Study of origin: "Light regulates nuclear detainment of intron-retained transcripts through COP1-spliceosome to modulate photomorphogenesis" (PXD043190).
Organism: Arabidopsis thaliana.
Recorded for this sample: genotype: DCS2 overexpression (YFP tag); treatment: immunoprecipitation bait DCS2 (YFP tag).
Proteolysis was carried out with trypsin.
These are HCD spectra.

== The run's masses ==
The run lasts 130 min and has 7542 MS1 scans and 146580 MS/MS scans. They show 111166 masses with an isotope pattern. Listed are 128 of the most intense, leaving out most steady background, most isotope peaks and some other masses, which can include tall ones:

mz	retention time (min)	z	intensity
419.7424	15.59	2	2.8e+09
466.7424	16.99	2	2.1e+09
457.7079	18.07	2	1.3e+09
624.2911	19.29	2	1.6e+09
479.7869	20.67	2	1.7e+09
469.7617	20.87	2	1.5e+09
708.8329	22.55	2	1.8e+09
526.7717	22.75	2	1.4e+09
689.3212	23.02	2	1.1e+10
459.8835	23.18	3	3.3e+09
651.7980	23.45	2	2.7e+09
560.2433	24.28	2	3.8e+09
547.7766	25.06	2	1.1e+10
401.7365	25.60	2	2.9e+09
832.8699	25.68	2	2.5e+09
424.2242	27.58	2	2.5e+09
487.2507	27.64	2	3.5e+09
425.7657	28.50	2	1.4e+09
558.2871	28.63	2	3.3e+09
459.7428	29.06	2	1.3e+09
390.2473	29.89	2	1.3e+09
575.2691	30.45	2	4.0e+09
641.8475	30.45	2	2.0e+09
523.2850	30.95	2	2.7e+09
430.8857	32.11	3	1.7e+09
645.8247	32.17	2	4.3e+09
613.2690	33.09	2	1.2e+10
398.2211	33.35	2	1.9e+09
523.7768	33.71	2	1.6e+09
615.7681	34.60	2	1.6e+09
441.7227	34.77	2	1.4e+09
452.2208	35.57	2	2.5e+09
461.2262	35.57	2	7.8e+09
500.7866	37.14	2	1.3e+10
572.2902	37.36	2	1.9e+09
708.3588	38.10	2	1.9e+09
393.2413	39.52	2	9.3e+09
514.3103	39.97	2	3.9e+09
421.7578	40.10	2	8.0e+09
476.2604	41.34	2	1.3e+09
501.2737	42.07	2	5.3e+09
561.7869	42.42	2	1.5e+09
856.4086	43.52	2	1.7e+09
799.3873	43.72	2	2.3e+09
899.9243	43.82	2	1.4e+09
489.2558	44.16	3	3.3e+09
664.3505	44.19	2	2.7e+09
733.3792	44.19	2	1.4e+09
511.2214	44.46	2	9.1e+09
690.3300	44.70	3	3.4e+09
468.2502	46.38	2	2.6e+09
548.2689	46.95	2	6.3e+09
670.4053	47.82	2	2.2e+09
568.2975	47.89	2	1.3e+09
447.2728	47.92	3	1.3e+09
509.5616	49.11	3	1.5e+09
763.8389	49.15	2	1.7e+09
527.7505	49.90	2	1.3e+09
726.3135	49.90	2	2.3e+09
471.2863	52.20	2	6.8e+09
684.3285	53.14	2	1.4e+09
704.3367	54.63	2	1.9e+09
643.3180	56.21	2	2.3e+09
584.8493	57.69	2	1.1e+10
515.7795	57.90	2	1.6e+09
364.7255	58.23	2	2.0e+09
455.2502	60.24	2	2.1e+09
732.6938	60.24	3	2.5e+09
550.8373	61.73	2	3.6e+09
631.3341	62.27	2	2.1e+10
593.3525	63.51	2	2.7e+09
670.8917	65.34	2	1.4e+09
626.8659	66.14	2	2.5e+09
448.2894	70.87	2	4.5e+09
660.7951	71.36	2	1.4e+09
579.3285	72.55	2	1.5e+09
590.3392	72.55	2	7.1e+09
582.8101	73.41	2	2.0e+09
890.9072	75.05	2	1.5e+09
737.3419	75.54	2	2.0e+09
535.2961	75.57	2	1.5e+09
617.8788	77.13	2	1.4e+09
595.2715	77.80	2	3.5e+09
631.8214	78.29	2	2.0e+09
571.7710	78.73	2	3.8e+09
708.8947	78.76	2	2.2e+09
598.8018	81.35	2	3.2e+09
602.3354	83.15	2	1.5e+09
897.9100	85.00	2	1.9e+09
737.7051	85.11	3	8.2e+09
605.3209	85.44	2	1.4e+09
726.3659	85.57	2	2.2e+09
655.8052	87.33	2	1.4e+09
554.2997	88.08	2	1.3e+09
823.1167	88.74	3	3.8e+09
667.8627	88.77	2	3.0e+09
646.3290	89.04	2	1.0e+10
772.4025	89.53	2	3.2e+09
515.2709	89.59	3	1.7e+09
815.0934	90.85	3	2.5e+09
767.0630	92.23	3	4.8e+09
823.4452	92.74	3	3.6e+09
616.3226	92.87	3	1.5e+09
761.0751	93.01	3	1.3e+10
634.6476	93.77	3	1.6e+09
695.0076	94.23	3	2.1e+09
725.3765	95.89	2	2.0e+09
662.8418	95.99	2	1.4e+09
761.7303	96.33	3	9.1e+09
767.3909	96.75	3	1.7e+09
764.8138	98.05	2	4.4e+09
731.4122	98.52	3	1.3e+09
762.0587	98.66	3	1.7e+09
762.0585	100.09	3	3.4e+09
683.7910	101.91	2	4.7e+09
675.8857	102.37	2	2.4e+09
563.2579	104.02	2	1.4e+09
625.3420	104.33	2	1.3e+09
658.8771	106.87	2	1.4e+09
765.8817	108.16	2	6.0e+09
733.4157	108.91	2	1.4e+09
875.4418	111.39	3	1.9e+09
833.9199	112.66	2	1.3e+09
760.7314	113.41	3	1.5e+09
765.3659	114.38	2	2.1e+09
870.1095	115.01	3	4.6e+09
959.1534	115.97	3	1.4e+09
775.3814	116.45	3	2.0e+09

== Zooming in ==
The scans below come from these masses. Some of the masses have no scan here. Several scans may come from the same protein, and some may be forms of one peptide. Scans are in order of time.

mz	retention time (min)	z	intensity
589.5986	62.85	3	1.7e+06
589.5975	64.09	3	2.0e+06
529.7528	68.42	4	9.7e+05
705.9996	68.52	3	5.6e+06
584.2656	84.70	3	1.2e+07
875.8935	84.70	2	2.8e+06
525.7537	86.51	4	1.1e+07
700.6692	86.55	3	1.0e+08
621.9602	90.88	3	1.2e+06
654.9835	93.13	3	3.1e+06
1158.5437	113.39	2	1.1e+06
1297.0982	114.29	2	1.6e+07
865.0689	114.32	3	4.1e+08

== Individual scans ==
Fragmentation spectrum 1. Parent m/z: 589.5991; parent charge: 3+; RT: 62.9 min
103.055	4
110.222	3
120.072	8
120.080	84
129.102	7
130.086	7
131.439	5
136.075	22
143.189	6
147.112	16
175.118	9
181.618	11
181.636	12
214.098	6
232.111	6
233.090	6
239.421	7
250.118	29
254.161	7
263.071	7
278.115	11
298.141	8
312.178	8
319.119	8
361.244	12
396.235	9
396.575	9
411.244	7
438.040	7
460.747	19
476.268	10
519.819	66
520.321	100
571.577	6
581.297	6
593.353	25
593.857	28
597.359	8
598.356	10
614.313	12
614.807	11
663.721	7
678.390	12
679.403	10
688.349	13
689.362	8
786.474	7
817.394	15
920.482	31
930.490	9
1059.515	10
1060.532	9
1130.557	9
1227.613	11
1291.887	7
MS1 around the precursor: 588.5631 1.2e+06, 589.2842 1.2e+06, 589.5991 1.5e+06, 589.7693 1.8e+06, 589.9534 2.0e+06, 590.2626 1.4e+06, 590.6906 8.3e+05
Likeliest peptide: NYDM(+15.99)PAEIENYVHR - 0.99
Assigned peaks: 136.075 = imm Y; 175.118 = y1; 250.118 = a2; 278.115 = b2; 298.141 = int PAE; 312.178 = y2; 411.244 = y3; 614.313 = y10 2+; 688.349 = y5; 817.394 = y6; 930.490 = y7; 1059.515 = y8; 1130.557 = y9; 1227.613 = y10

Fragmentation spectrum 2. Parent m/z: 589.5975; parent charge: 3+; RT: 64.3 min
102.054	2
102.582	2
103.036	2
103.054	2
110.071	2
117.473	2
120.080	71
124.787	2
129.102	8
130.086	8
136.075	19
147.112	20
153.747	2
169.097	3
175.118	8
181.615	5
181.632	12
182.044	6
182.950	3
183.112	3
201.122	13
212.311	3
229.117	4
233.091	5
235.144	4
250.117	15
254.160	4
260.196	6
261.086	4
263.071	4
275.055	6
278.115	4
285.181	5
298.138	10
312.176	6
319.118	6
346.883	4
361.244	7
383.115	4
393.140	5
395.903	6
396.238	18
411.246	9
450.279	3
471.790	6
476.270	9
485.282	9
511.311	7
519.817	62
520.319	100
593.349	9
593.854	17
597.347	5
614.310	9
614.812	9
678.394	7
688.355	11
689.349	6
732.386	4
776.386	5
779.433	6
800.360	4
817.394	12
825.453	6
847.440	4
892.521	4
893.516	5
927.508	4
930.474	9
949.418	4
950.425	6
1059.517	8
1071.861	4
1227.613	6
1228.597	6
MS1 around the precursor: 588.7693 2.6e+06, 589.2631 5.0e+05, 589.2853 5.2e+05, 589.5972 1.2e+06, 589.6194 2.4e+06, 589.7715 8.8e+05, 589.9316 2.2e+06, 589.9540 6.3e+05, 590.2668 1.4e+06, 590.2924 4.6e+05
Same precursor as scan 1. Recurring here: that scan's y2, y3, y5, y6, y7, y8, y10 and y10 2+.
Likeliest peptide: NYDM(+15.99)PAEIENYVHR - 0.99
Assigned peaks: 102.054 = imm E; 110.071 = imm H; 136.075 = imm Y; 175.118 = y1; 250.117 = a2; 261.086 = b2-NH3; 278.115 = b2; 312.176 = y2; 393.140 = b3; 411.246 = y3; 614.310 = y10 2+; 614.812 = y10 2+ isotope; 688.355 = y5; 800.360 = y6-NH3; 817.394 = y6; 930.474 = y7; 1059.517 = y8; 1227.613 = y10

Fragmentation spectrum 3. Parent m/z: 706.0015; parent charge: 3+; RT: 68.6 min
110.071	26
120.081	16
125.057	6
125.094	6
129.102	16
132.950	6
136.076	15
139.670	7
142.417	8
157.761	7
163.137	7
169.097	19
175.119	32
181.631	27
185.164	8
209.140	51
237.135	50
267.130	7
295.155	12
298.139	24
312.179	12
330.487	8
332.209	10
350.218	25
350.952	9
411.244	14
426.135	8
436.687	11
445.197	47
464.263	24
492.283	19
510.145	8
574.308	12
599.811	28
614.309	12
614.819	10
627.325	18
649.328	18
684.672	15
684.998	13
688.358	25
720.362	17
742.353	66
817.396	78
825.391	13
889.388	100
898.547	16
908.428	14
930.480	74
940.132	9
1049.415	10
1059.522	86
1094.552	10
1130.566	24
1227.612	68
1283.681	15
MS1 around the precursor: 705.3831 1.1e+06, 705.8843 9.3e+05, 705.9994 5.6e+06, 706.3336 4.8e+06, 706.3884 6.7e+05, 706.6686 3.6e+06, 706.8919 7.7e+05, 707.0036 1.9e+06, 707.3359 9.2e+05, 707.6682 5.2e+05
Against scan 1, this peptide measures about 349.21 Da heavier. Shared peaks include scan 1's y3, y5, y6, y7, y8, y9, y10 and y10 2+. Moved by the same mass: scan 1's b2 to 627.325 (b5 here).
Likeliest peptide: HVINYDM(+15.99)PAEIENYVHR - 0.99
Assigned peaks: 110.071 = imm H; 136.076 = imm Y; 169.097 = int PA; 175.119 = y1; 209.140 = a2; 237.135 = b2; 295.155 = y2-NH3; 298.139 = int PAE; 312.179 = y2; 332.209 = b3-H2O; 350.218 = b3; 411.244 = y3; 426.135 = int YDM(+15.99); 436.687 = b7-NH3 2+; 445.197 = b7 2+; 464.263 = b4; 574.308 = y4; 614.309 = y10 2+; 627.325 = b5; 684.672 = precursor-CH4SO 3+; 688.358 = y5; 742.353 = b6; 817.396 = y6; 825.391 = b7-CH4SO; 889.388 = b7; 930.480 = y7; 1059.522 = y8; 1130.566 = y9; 1227.612 = y10

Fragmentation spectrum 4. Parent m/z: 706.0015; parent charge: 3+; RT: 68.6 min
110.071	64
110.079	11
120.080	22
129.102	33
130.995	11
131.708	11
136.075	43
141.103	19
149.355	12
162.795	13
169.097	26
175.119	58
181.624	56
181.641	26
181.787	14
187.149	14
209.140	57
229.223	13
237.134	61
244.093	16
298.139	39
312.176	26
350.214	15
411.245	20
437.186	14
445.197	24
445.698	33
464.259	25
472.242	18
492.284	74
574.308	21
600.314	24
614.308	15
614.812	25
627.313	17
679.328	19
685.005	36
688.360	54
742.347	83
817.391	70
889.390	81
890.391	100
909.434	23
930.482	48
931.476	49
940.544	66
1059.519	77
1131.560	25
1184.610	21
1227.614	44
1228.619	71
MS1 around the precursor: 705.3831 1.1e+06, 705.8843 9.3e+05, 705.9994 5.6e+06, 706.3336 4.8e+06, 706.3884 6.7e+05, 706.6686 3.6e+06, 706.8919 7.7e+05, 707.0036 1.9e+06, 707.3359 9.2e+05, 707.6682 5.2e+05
Same precursor as scan 3 and at about the same time. Shared peaks include scan 3's y3, y4, y5, y6, y7, y8, y10 and y10 2+.
Likeliest peptide: HVINYDM(+15.99)PAEIENYVHR - 0.99
Assigned peaks: 110.071 = imm H; 136.075 = imm Y; 141.103 = int PA-CO; 169.097 = int PA; 175.119 = y1; 209.140 = a2; 237.134 = b2; 244.093 = int EN; 298.139 = int PAE; 312.176 = y2; 350.214 = b3; 411.245 = y3; 445.197 = b7 2+; 464.259 = b4; 574.308 = y4; 614.308 = y10 2+; 688.360 = y5; 742.347 = b6; 817.391 = y6; 889.390 = b7; 930.482 = y7; 1059.519 = y8; 1227.614 = y10

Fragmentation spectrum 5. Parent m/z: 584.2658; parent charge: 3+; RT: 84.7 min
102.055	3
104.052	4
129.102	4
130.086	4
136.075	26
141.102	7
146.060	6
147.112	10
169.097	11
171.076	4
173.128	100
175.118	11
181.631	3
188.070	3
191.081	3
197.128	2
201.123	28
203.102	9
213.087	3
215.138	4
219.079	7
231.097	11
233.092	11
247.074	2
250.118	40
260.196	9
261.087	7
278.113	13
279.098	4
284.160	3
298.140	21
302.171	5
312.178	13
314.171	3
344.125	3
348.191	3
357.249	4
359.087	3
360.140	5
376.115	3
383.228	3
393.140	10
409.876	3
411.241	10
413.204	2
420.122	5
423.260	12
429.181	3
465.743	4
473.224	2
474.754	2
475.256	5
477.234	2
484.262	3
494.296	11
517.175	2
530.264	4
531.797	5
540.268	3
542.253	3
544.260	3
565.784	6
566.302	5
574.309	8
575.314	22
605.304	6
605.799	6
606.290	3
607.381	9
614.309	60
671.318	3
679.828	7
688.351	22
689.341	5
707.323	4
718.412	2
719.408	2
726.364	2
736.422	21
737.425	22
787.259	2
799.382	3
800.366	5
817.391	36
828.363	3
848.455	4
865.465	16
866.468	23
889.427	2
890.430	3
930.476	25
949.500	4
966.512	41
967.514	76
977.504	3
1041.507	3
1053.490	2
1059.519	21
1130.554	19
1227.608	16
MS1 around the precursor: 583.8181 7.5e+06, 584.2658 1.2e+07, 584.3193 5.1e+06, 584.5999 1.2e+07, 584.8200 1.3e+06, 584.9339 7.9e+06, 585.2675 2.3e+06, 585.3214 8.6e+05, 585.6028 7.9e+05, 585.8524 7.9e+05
Relative to scan 2, this peptide measures about 16.00 Da lighter. Shared peaks include scan 2's y2, y3, y5, y6, y7, y8, y10 and y10 2+.
Likeliest peptide: NYDMPAEIENYVHR - 0.99
Assigned peaks: 102.055 = imm E; 104.052 = imm M; 136.075 = imm Y; 175.118 = y1; 250.118 = a2; 261.087 = b2-NH3; 278.113 = b2; 298.140 = int PAE; 312.178 = y2; 314.171 = int AEI; 344.125 = int DMP; 376.115 = b3-NH3; 393.140 = b3; 411.241 = y3; 429.181 = int MPAE; 465.743 = y7 2+; 530.264 = y8 2+; 540.268 = int PAEIE; 565.784 = y9 2+; 574.309 = y4; 605.304 = y10-H2O 2+; 605.799 = y10-NH3 2+; 614.309 = y10 2+; 671.318 = y5-NH3; 679.828 = y11 2+; 688.351 = y5; 799.382 = y6-H2O; 800.366 = y6-NH3; 817.391 = y6; 930.476 = y7; 1041.507 = y8-H2O; 1059.519 = y8; 1130.554 = y9; 1227.608 = y10

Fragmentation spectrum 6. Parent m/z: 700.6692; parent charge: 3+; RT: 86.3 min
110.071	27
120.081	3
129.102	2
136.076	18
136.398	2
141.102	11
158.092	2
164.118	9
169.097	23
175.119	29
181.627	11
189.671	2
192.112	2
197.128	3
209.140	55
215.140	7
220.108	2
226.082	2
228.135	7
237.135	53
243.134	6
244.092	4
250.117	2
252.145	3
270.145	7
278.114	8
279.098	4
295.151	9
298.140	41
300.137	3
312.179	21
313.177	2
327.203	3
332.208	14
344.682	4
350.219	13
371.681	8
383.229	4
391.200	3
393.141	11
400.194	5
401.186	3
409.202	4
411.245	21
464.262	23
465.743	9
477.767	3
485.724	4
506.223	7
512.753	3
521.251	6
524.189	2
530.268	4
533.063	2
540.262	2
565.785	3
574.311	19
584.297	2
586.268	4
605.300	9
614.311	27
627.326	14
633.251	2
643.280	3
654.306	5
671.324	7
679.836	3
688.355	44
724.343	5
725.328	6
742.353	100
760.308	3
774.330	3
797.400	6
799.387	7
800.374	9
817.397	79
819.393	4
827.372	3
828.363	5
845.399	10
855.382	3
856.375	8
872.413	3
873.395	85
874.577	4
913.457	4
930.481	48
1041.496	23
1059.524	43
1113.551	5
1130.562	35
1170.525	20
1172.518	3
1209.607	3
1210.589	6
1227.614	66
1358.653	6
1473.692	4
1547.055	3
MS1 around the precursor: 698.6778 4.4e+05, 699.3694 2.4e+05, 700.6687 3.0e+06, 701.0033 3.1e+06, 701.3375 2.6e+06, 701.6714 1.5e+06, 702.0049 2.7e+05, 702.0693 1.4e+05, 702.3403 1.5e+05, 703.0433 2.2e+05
Against scan 3, this peptide measures about 16.00 Da lighter. Shared peaks include scan 3's y4, y5, y6, y7, y8, y9, y10 and y10 2+. Moved by the same mass: that scan's b7 to 873.395.
Likeliest peptide: HVINYDMPAEIENYVHR - 0.99
Assigned peaks: 110.071 = imm H; 136.076 = imm Y; 141.102 = int PA-CO; 158.092 = y1-NH3; 169.097 = int PA; 175.119 = y1; 209.140 = a2; 215.140 = int EI-CO; 226.082 = int EN-H2O; 228.135 = int IN; 237.135 = b2; 243.134 = int EI; 244.092 = int EN; 278.114 = int NY; 279.098 = int YD; 295.151 = y2-NH3; 298.140 = int PAE; 300.137 = int MPA; 312.179 = y2; 327.203 = int VIN; 332.208 = b3-H2O; 344.682 = y5 2+; 350.219 = b3; 371.681 = b6 2+; 391.200 = int INY; 393.141 = int NYD; 400.194 = y6-H2O 2+; 409.202 = y6 2+; 411.245 = y3; 464.262 = b4; 465.743 = y7 2+; 485.724 = b8 2+; 506.223 = int INYD; 521.251 = b9 2+; 530.268 = y8 2+; 565.785 = y9 2+; 574.311 = y4; 605.300 = y10-H2O 2+; 614.311 = y10 2+; 627.326 = b5; 654.306 = int PAEIEN; 671.324 = y5-NH3; 679.836 = y11 2+; 688.355 = y5; 724.343 = b6-H2O; 725.328 = b6-NH3; 742.353 = b6; 799.387 = y6-H2O; 800.374 = y6-NH3; 817.397 = y6; 845.399 = a7; 855.382 = b7-H2O; 856.375 = b7-NH3; 873.395 = b7; 913.457 = y7-NH3; 930.481 = y7; 1059.524 = y8; 1130.562 = y9; 1170.525 = b10; 1209.607 = y10-H2O; 1210.589 = y10-NH3; 1227.614 = y10; 1358.653 = y11; 1473.692 = y12

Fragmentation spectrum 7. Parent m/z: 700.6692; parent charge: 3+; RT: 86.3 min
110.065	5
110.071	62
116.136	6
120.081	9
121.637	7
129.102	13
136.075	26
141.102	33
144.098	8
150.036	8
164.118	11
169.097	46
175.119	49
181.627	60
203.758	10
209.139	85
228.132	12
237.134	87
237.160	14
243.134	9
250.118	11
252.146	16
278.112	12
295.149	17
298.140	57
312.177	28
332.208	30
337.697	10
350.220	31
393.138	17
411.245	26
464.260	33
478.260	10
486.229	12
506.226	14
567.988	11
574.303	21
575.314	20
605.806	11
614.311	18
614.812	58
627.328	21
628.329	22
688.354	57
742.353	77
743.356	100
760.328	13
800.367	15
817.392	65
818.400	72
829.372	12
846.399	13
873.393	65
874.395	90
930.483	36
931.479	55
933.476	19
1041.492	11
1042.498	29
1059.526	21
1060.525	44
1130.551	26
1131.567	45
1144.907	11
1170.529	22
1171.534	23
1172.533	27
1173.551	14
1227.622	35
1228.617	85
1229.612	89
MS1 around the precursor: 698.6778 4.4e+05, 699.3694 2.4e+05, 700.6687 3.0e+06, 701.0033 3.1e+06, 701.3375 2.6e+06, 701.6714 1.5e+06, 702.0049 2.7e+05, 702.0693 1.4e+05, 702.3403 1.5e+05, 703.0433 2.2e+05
Same precursor as scan 6 and at about the same time. Shared peaks include that scan's y4, y5, y6, y7, y8, y9, y10 and y10 2+.
Likeliest peptide: HVINYDMPAEIENYVHR - 0.99
Assigned peaks: 110.065 = b2-H2O 2+; 110.071 = imm H; 136.075 = imm Y; 141.102 = int PA-CO; 169.097 = int PA; 175.119 = y1; 209.139 = a2; 228.132 = int IN; 237.134 = b2; 243.134 = int EI; 250.118 = int NY-CO; 278.112 = int NY; 295.149 = y2-NH3; 298.140 = int PAE; 312.177 = y2; 332.208 = b3-H2O; 350.220 = b3; 393.138 = int NYD; 411.245 = y3; 464.260 = b4; 506.226 = int INYD; 574.303 = y4; 605.806 = y10-NH3 2+; 614.311 = y10 2+; 627.328 = b5; 688.354 = y5; 742.353 = b6; 800.367 = y6-NH3; 817.392 = y6; 873.393 = b7; 930.483 = y7; 1041.492 = b9; 1042.498 = y8-NH3; 1059.526 = y8; 1130.551 = y9; 1170.529 = b10; 1171.534 = b10 isotope; 1172.533 = b10 2nd isotope; 1227.622 = y10

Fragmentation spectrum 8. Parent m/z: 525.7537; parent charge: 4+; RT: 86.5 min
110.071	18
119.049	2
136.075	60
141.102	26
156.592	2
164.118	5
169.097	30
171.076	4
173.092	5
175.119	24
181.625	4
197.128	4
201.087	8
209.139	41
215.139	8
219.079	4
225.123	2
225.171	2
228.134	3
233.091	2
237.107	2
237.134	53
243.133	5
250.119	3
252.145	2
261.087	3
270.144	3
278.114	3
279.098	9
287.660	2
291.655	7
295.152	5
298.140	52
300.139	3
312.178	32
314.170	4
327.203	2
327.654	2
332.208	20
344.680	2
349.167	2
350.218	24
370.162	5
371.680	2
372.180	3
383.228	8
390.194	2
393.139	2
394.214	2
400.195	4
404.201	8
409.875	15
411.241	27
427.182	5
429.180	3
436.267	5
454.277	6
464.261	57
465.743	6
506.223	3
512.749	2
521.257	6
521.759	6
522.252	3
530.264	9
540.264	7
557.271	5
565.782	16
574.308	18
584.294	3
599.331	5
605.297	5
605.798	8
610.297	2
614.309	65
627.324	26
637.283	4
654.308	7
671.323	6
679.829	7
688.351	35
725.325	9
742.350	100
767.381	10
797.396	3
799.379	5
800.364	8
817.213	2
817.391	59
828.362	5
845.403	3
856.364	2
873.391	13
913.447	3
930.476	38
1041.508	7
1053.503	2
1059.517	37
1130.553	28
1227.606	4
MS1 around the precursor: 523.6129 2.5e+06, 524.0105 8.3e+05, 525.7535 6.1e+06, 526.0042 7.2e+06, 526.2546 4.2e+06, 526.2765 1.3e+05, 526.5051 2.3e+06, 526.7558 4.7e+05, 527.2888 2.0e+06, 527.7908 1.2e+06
Same neutral mass as scan 6, in a different charge state and at about the same time. The peaks in common include that scan's y7 2+, y8, y8 2+, y9, y9 2+, y10, y10 2+ and y11 2+.
Likeliest peptide: HVINYDMPAEIENYVHR - 0.99
Assigned peaks: 110.071 = imm H; 136.075 = imm Y; 141.102 = int PA-CO; 156.592 = y2 2+; 169.097 = int PA; 173.092 = int AE-CO; 175.119 = y1; 201.087 = int AE; 209.139 = a2; 215.139 = int EI-CO; 225.123 = int EI-H2O; 228.134 = int IN; 237.134 = b2; 243.133 = int EI; 250.119 = int NY-CO; 278.114 = int NY; 279.098 = int YD; 287.660 = y4 2+; 295.152 = y2-NH3; 298.140 = int PAE; 300.139 = int MPA; 312.178 = y2; 314.170 = int AEI; 327.203 = int VIN; 332.208 = b3-H2O; 344.680 = y5 2+; 350.218 = b3; 371.680 = b6 2+; 393.139 = int NYD; 400.195 = y6-H2O 2+; 409.875 = y10 3+; 411.241 = y3; 429.180 = int MPAE; 436.267 = a4; 464.261 = b4; 465.743 = y7 2+; 506.223 = int INYD; 521.257 = precursor-H2O 4+; 530.264 = y8 2+; 540.264 = int PAEIE; 557.271 = y9-NH3 2+; 565.782 = y9 2+; 574.308 = y4; 599.331 = a5; 605.798 = y10-NH3 2+; 610.297 = b5-NH3; 614.309 = y10 2+; 627.324 = b5; 654.308 = int PAEIEN; 671.323 = y5-NH3; 679.829 = y11 2+; 688.351 = y5; 725.325 = b6-NH3; 742.350 = b6; 799.379 = y6-H2O; 800.364 = y6-NH3; 817.391 = y6; 856.364 = b7-NH3; 873.391 = b7; 913.447 = y7-NH3; 930.476 = y7; 1041.508 = y8-H2O; 1059.517 = y8; 1130.553 = y9; 1227.606 = y10

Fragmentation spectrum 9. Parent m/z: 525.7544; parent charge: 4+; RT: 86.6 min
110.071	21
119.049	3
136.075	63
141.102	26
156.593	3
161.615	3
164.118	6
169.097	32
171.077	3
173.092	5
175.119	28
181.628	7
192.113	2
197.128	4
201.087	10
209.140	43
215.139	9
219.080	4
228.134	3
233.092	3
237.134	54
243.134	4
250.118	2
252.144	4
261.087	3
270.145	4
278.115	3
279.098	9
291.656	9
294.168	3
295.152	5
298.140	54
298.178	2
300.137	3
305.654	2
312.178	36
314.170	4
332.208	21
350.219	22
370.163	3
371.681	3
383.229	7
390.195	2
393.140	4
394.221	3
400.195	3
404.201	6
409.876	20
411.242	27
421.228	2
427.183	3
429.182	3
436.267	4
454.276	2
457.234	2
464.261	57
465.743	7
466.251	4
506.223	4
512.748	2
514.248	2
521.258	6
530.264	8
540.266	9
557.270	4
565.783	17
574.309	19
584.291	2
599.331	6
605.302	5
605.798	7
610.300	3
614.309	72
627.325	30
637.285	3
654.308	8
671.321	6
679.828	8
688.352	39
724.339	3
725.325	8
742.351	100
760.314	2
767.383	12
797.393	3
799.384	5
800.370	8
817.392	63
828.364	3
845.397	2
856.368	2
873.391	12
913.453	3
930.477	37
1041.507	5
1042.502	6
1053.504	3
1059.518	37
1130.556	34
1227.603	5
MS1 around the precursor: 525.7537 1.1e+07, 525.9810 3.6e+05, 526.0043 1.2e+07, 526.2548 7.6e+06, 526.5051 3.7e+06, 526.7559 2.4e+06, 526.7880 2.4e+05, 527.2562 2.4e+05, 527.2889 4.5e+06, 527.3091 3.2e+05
Same neutral mass as scan 6, in a different charge state and at about the same time. Shared peaks include that scan's y7 2+, y8, y8 2+, y9, y9 2+, y10, y10 2+ and y11 2+.
Likeliest peptide: HVINYDMPAEIENYVHR - 0.99
Assigned peaks: 110.071 = imm H; 136.075 = imm Y; 141.102 = int PA-CO; 156.593 = y2 2+; 169.097 = int PA; 173.092 = int AE-CO; 175.119 = y1; 201.087 = int AE; 209.140 = a2; 215.139 = int EI-CO; 228.134 = int IN; 237.134 = b2; 243.134 = int EI; 250.118 = int NY-CO; 278.115 = int NY; 279.098 = int YD; 294.168 = y2-H2O; 295.152 = y2-NH3; 298.140 = int PAE; 300.137 = int MPA; 305.654 = b5-NH3 2+; 312.178 = y2; 314.170 = int AEI; 332.208 = b3-H2O; 350.219 = b3; 371.681 = b6 2+; 393.140 = int NYD; 394.221 = y3-NH3; 400.195 = y6-H2O 2+; 409.876 = y10 3+; 411.242 = y3; 429.182 = int MPAE; 436.267 = a4; 457.234 = y7-NH3 2+; 464.261 = b4; 465.743 = y7 2+; 506.223 = int INYD; 530.264 = y8 2+; 540.266 = int PAEIE; 557.270 = y9-NH3 2+; 565.783 = y9 2+; 574.309 = y4; 599.331 = a5; 605.302 = y10-H2O 2+; 605.798 = y10-NH3 2+; 610.300 = b5-NH3; 614.309 = y10 2+; 627.325 = b5; 654.308 = int PAEIEN; 671.321 = y5-NH3; 679.828 = y11 2+; 688.352 = y5; 724.339 = b6-H2O; 725.325 = b6-NH3; 742.351 = b6; 799.384 = y6-H2O; 800.370 = y6-NH3; 817.392 = y6; 845.397 = a7; 856.368 = b7-NH3; 873.391 = b7; 913.453 = y7-NH3; 930.477 = y7; 1041.507 = y8-H2O; 1042.502 = y8-NH3; 1059.518 = y8; 1130.556 = y9; 1227.603 = y10

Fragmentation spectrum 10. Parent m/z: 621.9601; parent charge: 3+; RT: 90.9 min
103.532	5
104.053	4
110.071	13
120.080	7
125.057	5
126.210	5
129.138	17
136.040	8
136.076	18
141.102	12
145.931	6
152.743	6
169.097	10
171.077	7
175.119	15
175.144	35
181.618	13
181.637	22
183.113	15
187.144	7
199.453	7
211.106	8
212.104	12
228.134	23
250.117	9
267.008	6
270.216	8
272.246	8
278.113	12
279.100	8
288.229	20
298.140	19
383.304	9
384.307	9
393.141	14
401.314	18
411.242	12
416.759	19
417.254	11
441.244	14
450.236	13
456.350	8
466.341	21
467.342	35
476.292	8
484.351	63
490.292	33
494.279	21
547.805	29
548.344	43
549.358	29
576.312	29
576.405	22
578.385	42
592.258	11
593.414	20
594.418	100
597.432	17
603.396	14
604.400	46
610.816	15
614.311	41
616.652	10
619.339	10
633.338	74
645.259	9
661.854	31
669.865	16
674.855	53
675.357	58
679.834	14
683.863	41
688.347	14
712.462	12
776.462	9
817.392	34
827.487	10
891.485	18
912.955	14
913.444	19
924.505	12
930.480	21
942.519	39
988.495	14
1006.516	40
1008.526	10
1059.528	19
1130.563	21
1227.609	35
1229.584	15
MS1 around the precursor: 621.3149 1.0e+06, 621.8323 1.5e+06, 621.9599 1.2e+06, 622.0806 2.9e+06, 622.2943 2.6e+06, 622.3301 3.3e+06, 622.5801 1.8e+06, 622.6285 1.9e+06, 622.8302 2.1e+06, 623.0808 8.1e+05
Against scan 5, the neutral mass is about 113.08 Da heavier. The peaks in common include scan 5's y5, y6, y7, y8, y9, y10, y10 2+ and y11 2+.
Likeliest peptide: INYDMPAEIENYVHR - 0.99
Assigned peaks: 104.053 = imm M; 110.071 = imm H; 136.076 = imm Y; 175.119 = y1; 211.106 = b2-NH3; 228.134 = b2; 411.242 = y3; 614.311 = y10 2+; 679.834 = y11 2+; 688.347 = y5; 817.392 = y6; 913.444 = y7-NH3; 930.480 = y7; 1059.528 = y8; 1130.563 = y9; 1227.609 = y10

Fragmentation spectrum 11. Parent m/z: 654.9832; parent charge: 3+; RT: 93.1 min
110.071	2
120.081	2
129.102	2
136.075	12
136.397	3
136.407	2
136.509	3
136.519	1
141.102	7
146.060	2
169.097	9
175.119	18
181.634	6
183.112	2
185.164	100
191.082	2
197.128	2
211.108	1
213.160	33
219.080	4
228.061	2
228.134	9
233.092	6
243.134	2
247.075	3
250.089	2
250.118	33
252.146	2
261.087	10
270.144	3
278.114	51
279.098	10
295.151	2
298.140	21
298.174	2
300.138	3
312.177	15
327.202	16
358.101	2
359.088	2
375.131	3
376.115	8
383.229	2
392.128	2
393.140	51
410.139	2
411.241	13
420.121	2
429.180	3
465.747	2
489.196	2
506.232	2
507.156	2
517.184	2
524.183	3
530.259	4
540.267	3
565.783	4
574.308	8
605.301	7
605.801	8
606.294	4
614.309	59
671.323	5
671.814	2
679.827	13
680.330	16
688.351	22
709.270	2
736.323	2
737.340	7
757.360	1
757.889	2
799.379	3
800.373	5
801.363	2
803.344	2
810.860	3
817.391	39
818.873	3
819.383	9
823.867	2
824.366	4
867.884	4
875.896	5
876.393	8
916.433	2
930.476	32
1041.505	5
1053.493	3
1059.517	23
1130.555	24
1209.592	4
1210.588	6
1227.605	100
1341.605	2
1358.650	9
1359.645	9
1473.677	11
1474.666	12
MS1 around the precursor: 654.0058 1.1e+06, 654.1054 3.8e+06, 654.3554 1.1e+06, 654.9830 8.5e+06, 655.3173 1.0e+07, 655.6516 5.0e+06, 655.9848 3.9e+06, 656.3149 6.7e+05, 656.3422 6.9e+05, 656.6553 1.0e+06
Compared with scan 10, the neutral mass is about 99.07 Da heavier. Recurring here: scan 10's y5, y6, y7, y8, y9, y10, y10 2+ and y11 2+. Shifted by that mass: scan 10's b2 to 327.202 (b3 here).
Likeliest peptide: VINYDMPAEIENYVHR - 0.99
Assigned peaks: 110.071 = imm H; 136.075 = imm Y; 141.102 = int PA-CO; 169.097 = int PA; 175.119 = y1; 185.164 = a2; 213.160 = b2; 219.080 = int DM-CO; 228.134 = int IN; 243.134 = int EI; 247.075 = int DM; 250.118 = int NY-CO; 278.114 = int NY; 279.098 = int YD; 295.151 = y2-NH3; 298.140 = int PAE; 300.138 = int MPA; 312.177 = y2; 327.202 = b3; 393.140 = int NYD; 410.139 = int YDM; 411.241 = y3; 429.180 = int MPAE; 465.747 = y7 2+; 524.183 = int NYDM; 530.259 = y8 2+; 540.267 = int PAEIE; 565.783 = y9 2+; 574.308 = y4; 605.801 = y10-NH3 2+; 614.309 = y10 2+; 671.323 = y5-NH3; 679.827 = y11 2+; 680.330 = y11 2+ isotope; 688.351 = y5; 736.323 = b6; 737.340 = y12 2+; 799.379 = y6-H2O; 800.373 = y6-NH3; 817.391 = y6; 818.873 = y13 2+; 875.896 = y14 2+; 876.393 = y14 2+ isotope; 930.476 = y7; 1041.505 = y8-H2O; 1059.517 = y8; 1130.555 = y9; 1209.592 = y10-H2O; 1210.588 = y10-NH3; 1227.605 = y10; 1358.650 = y11; 1359.645 = y11 isotope; 1473.677 = y12

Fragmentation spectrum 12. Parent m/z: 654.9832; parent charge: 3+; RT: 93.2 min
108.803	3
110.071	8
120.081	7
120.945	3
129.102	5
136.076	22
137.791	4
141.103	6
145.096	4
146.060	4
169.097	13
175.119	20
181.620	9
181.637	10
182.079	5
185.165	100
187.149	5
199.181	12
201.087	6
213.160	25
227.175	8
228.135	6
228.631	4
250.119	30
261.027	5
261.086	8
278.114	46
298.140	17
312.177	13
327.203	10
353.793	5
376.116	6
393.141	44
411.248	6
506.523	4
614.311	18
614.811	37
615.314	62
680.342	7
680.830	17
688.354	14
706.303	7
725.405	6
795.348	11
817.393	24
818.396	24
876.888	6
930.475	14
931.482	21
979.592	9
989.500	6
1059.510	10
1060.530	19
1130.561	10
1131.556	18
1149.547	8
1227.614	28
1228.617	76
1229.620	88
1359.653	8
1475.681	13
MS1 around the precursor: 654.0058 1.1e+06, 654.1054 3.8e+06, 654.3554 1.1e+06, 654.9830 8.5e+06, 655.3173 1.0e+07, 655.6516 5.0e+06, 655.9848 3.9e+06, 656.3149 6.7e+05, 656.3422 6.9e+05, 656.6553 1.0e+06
The same precursor as scan 11 and at about the same time. Recurring here: that scan's y3, y5, y6, y7, y8, y9, y10 and y10 2+.
Likeliest peptide: VINYDMPAEIENYVHR - 0.99
Assigned peaks: 110.071 = imm H; 136.076 = imm Y; 175.119 = y1; 185.165 = a2; 213.160 = b2; 298.140 = int PAE; 312.177 = y2; 327.203 = b3; 393.141 = int NYD; 411.248 = y3; 614.311 = y10 2+; 688.354 = y5; 817.393 = y6; 818.396 = y6 isotope; 930.475 = y7; 1059.510 = y8; 1130.561 = y9; 1227.614 = y10

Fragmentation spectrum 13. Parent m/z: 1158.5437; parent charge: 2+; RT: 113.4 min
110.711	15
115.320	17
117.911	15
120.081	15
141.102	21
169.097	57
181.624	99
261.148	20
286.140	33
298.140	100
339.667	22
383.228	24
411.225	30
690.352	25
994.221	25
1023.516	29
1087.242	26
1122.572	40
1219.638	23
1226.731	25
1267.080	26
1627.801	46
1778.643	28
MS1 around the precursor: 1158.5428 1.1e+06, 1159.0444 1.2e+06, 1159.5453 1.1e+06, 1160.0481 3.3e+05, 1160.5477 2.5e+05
Likeliest peptide: GLDFPDIQHVINYDMPAEIE - 0.60 / something unlisted - 0.40
Assigned peaks: 120.081 = imm F; 261.148 = y2; 286.140 = b3; 298.140 = int PAE; 411.225 = int PAEI; 690.352 = int PDIQHV; 1122.572 = b10; 1627.801 = b14

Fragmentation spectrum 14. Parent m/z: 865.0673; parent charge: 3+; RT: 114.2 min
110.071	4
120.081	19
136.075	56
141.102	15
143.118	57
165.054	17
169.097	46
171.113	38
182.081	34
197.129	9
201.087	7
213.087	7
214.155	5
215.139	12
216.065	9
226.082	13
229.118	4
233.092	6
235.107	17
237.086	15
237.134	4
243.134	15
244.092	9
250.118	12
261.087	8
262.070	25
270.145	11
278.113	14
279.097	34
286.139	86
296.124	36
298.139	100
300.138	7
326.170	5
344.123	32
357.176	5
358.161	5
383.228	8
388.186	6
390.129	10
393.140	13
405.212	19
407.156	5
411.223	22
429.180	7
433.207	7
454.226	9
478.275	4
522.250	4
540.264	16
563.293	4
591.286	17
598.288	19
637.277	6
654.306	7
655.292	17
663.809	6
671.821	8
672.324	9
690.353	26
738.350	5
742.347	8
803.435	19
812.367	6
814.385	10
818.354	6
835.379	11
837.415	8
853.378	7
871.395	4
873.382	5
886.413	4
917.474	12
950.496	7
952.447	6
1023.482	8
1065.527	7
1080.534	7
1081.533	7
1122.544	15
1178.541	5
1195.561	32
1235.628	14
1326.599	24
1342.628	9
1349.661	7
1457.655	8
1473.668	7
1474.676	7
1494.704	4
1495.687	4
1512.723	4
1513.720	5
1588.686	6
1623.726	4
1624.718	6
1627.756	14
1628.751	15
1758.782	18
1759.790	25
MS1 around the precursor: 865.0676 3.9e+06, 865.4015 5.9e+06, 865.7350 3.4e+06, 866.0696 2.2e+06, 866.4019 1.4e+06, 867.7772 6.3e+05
Likeliest peptide: GLDFPDIQHVINYDMPAEIENY - 0.99
Assigned peaks: 110.071 = imm H; 120.081 = imm F; 136.075 = imm Y; 143.118 = a2; 171.113 = b2; 182.081 = y1; 278.113 = y2-H2O; 279.097 = y2-NH3; 286.139 = b3; 296.124 = y2; 298.139 = int PAE; 300.138 = int MPA; 326.170 = int PDI; 344.123 = int DMP; 357.176 = int DIQ; 393.140 = int NYD; 405.212 = a4; 407.156 = y3-H2O; 411.223 = int PAEI; 429.180 = int MPAE; 433.207 = b4; 454.226 = int PDIQ; 478.275 = int IQHV; 540.264 = int PAEIE; 591.286 = int PDIQH; 654.306 = int PAEIEN; 690.353 = int PDIQHV; 814.385 = b14 2+; 818.354 = y7-NH3; 835.379 = y7; 871.395 = b15-NH3 2+; 886.413 = b8; 1023.482 = b9; 1122.544 = b10; 1235.628 = b11; 1349.661 = b12; 1494.704 = b13-H2O; 1495.687 = b13-NH3; 1512.723 = b13; 1513.720 = b13 isotope; 1627.756 = b14; 1628.751 = b14 isotope; 1758.782 = b15; 1759.790 = b15 isotope

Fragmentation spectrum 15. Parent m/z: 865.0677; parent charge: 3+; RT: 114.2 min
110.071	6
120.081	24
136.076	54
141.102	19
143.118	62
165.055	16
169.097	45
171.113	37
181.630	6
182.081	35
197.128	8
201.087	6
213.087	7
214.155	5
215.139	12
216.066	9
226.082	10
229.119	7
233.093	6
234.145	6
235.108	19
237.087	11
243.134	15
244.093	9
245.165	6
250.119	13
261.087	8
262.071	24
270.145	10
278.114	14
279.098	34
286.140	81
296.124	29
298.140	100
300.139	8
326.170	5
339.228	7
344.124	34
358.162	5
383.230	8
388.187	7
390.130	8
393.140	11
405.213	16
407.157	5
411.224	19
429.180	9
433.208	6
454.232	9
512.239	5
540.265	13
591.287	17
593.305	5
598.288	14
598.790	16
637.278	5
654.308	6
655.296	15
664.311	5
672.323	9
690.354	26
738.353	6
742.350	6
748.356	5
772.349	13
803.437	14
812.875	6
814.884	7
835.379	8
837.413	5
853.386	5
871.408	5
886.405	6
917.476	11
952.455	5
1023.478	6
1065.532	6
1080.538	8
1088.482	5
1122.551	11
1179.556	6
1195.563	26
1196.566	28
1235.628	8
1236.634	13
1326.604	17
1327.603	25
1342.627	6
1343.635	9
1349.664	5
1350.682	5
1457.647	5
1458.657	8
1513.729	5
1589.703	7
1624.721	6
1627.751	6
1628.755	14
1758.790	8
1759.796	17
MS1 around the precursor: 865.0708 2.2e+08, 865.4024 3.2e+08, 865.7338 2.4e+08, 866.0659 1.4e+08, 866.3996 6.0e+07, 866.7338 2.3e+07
Same precursor as scan 14 and at about the same time. Shared peaks include scan 14's b10, b11, b12, b14, b15, y1, y2 and y7.
Likeliest peptide: GLDFPDIQHVINYDMPAEIENY - 0.99
Assigned peaks: 110.071 = imm H; 120.081 = imm F; 136.076 = imm Y; 143.118 = a2; 171.113 = b2; 182.081 = y1; 278.114 = y2-H2O; 279.098 = y2-NH3; 286.140 = b3; 296.124 = y2; 298.140 = int PAE; 326.170 = int PDI; 344.124 = int DMP; 393.140 = int NYD; 405.213 = a4; 407.157 = y3-H2O; 411.224 = int PAEI; 429.180 = int MPAE; 433.208 = b4; 512.239 = b9 2+; 540.265 = int PAEIE; 591.287 = int PDIQH; 654.308 = int PAEIEN; 690.354 = int PDIQHV; 748.356 = b13-NH3 2+; 835.379 = y7; 871.408 = b15-NH3 2+; 1023.478 = b9; 1122.551 = b10; 1235.628 = b11; 1349.664 = b12; 1627.751 = b14; 1758.790 = b15

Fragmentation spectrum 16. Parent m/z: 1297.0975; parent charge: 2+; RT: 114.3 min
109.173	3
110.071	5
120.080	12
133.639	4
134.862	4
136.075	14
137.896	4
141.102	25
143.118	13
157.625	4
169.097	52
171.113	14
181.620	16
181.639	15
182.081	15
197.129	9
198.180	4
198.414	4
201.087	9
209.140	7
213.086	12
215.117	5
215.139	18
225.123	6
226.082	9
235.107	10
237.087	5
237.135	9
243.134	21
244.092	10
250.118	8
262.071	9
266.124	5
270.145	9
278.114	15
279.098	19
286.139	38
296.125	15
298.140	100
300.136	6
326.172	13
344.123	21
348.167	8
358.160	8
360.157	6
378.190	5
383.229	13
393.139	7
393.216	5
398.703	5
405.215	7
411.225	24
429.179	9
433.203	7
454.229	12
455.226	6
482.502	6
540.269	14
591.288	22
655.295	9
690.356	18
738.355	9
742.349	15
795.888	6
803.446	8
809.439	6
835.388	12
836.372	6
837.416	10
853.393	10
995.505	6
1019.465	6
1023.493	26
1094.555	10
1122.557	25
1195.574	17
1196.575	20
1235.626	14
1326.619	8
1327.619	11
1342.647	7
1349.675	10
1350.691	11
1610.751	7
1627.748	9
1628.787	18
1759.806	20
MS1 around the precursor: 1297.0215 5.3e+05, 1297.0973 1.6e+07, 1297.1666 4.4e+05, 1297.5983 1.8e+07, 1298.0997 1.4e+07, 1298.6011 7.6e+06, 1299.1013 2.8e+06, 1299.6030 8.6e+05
The same neutral mass as scan 14, at another charge and at about the same time. Recurring here: scan 14's b9, b10, b11, b12, b14, y1, y2 and y7.
Likeliest peptide: GLDFPDIQHVINYDMPAEIENY - 0.99
Assigned peaks: 110.071 = imm H; 120.080 = imm F; 136.075 = imm Y; 143.118 = a2; 171.113 = b2; 182.081 = y1; 278.114 = y2-H2O; 279.098 = y2-NH3; 286.139 = b3; 296.125 = y2; 298.140 = int PAE; 300.136 = int MPA; 326.172 = int PDI; 360.157 = int DFP; 393.139 = int NYD; 405.215 = a4; 411.225 = int PAEI; 429.179 = int MPAE; 433.203 = b4; 454.229 = int PDIQ; 540.269 = int PAEIE; 591.288 = int PDIQH; 690.356 = int PDIQHV; 835.388 = y7; 1019.465 = b18-H2O 2+; 1023.493 = b9; 1094.555 = a10; 1122.557 = b10; 1235.626 = b11; 1349.675 = b12; 1610.751 = b14-NH3; 1627.748 = b14

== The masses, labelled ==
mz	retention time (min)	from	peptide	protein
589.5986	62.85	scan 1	NYDM(+15.99)PAEIENYVHR	RH35
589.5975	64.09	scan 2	NYDM(+15.99)PAEIENYVHR	RH35
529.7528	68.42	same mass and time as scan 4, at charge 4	HVINYDM(+15.99)PAEIENYVHR	RH35
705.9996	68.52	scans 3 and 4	HVINYDM(+15.99)PAEIENYVHR	RH35
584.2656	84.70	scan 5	NYDMPAEIENYVHR	RH35
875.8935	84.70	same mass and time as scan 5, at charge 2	NYDMPAEIENYVHR	RH35
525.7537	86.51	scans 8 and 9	HVINYDMPAEIENYVHR	RH35
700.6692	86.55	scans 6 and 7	HVINYDMPAEIENYVHR	RH35
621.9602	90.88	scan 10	INYDMPAEIENYVHR	RH35
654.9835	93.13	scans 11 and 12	VINYDMPAEIENYVHR	RH35
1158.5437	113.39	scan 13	GLDFPDIQHVINYDMPAEIE (uncertain)	RH35, if the peptide is right
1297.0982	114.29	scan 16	GLDFPDIQHVINYDMPAEIENY	RH35
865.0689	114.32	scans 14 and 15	GLDFPDIQHVINYDMPAEIENY	RH35

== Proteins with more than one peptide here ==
- Scans 1, 2, 3, 4, 5, 6, 7, 8, 9, 10, 11, 12, 14, 15 and 16: 5 peptides of DEAD-box ATP-dependent RNA helicase 35 (RH35, Q9LU46). These scans cover residues 460-484 of its 591 residues. Scan 13 may belong here too.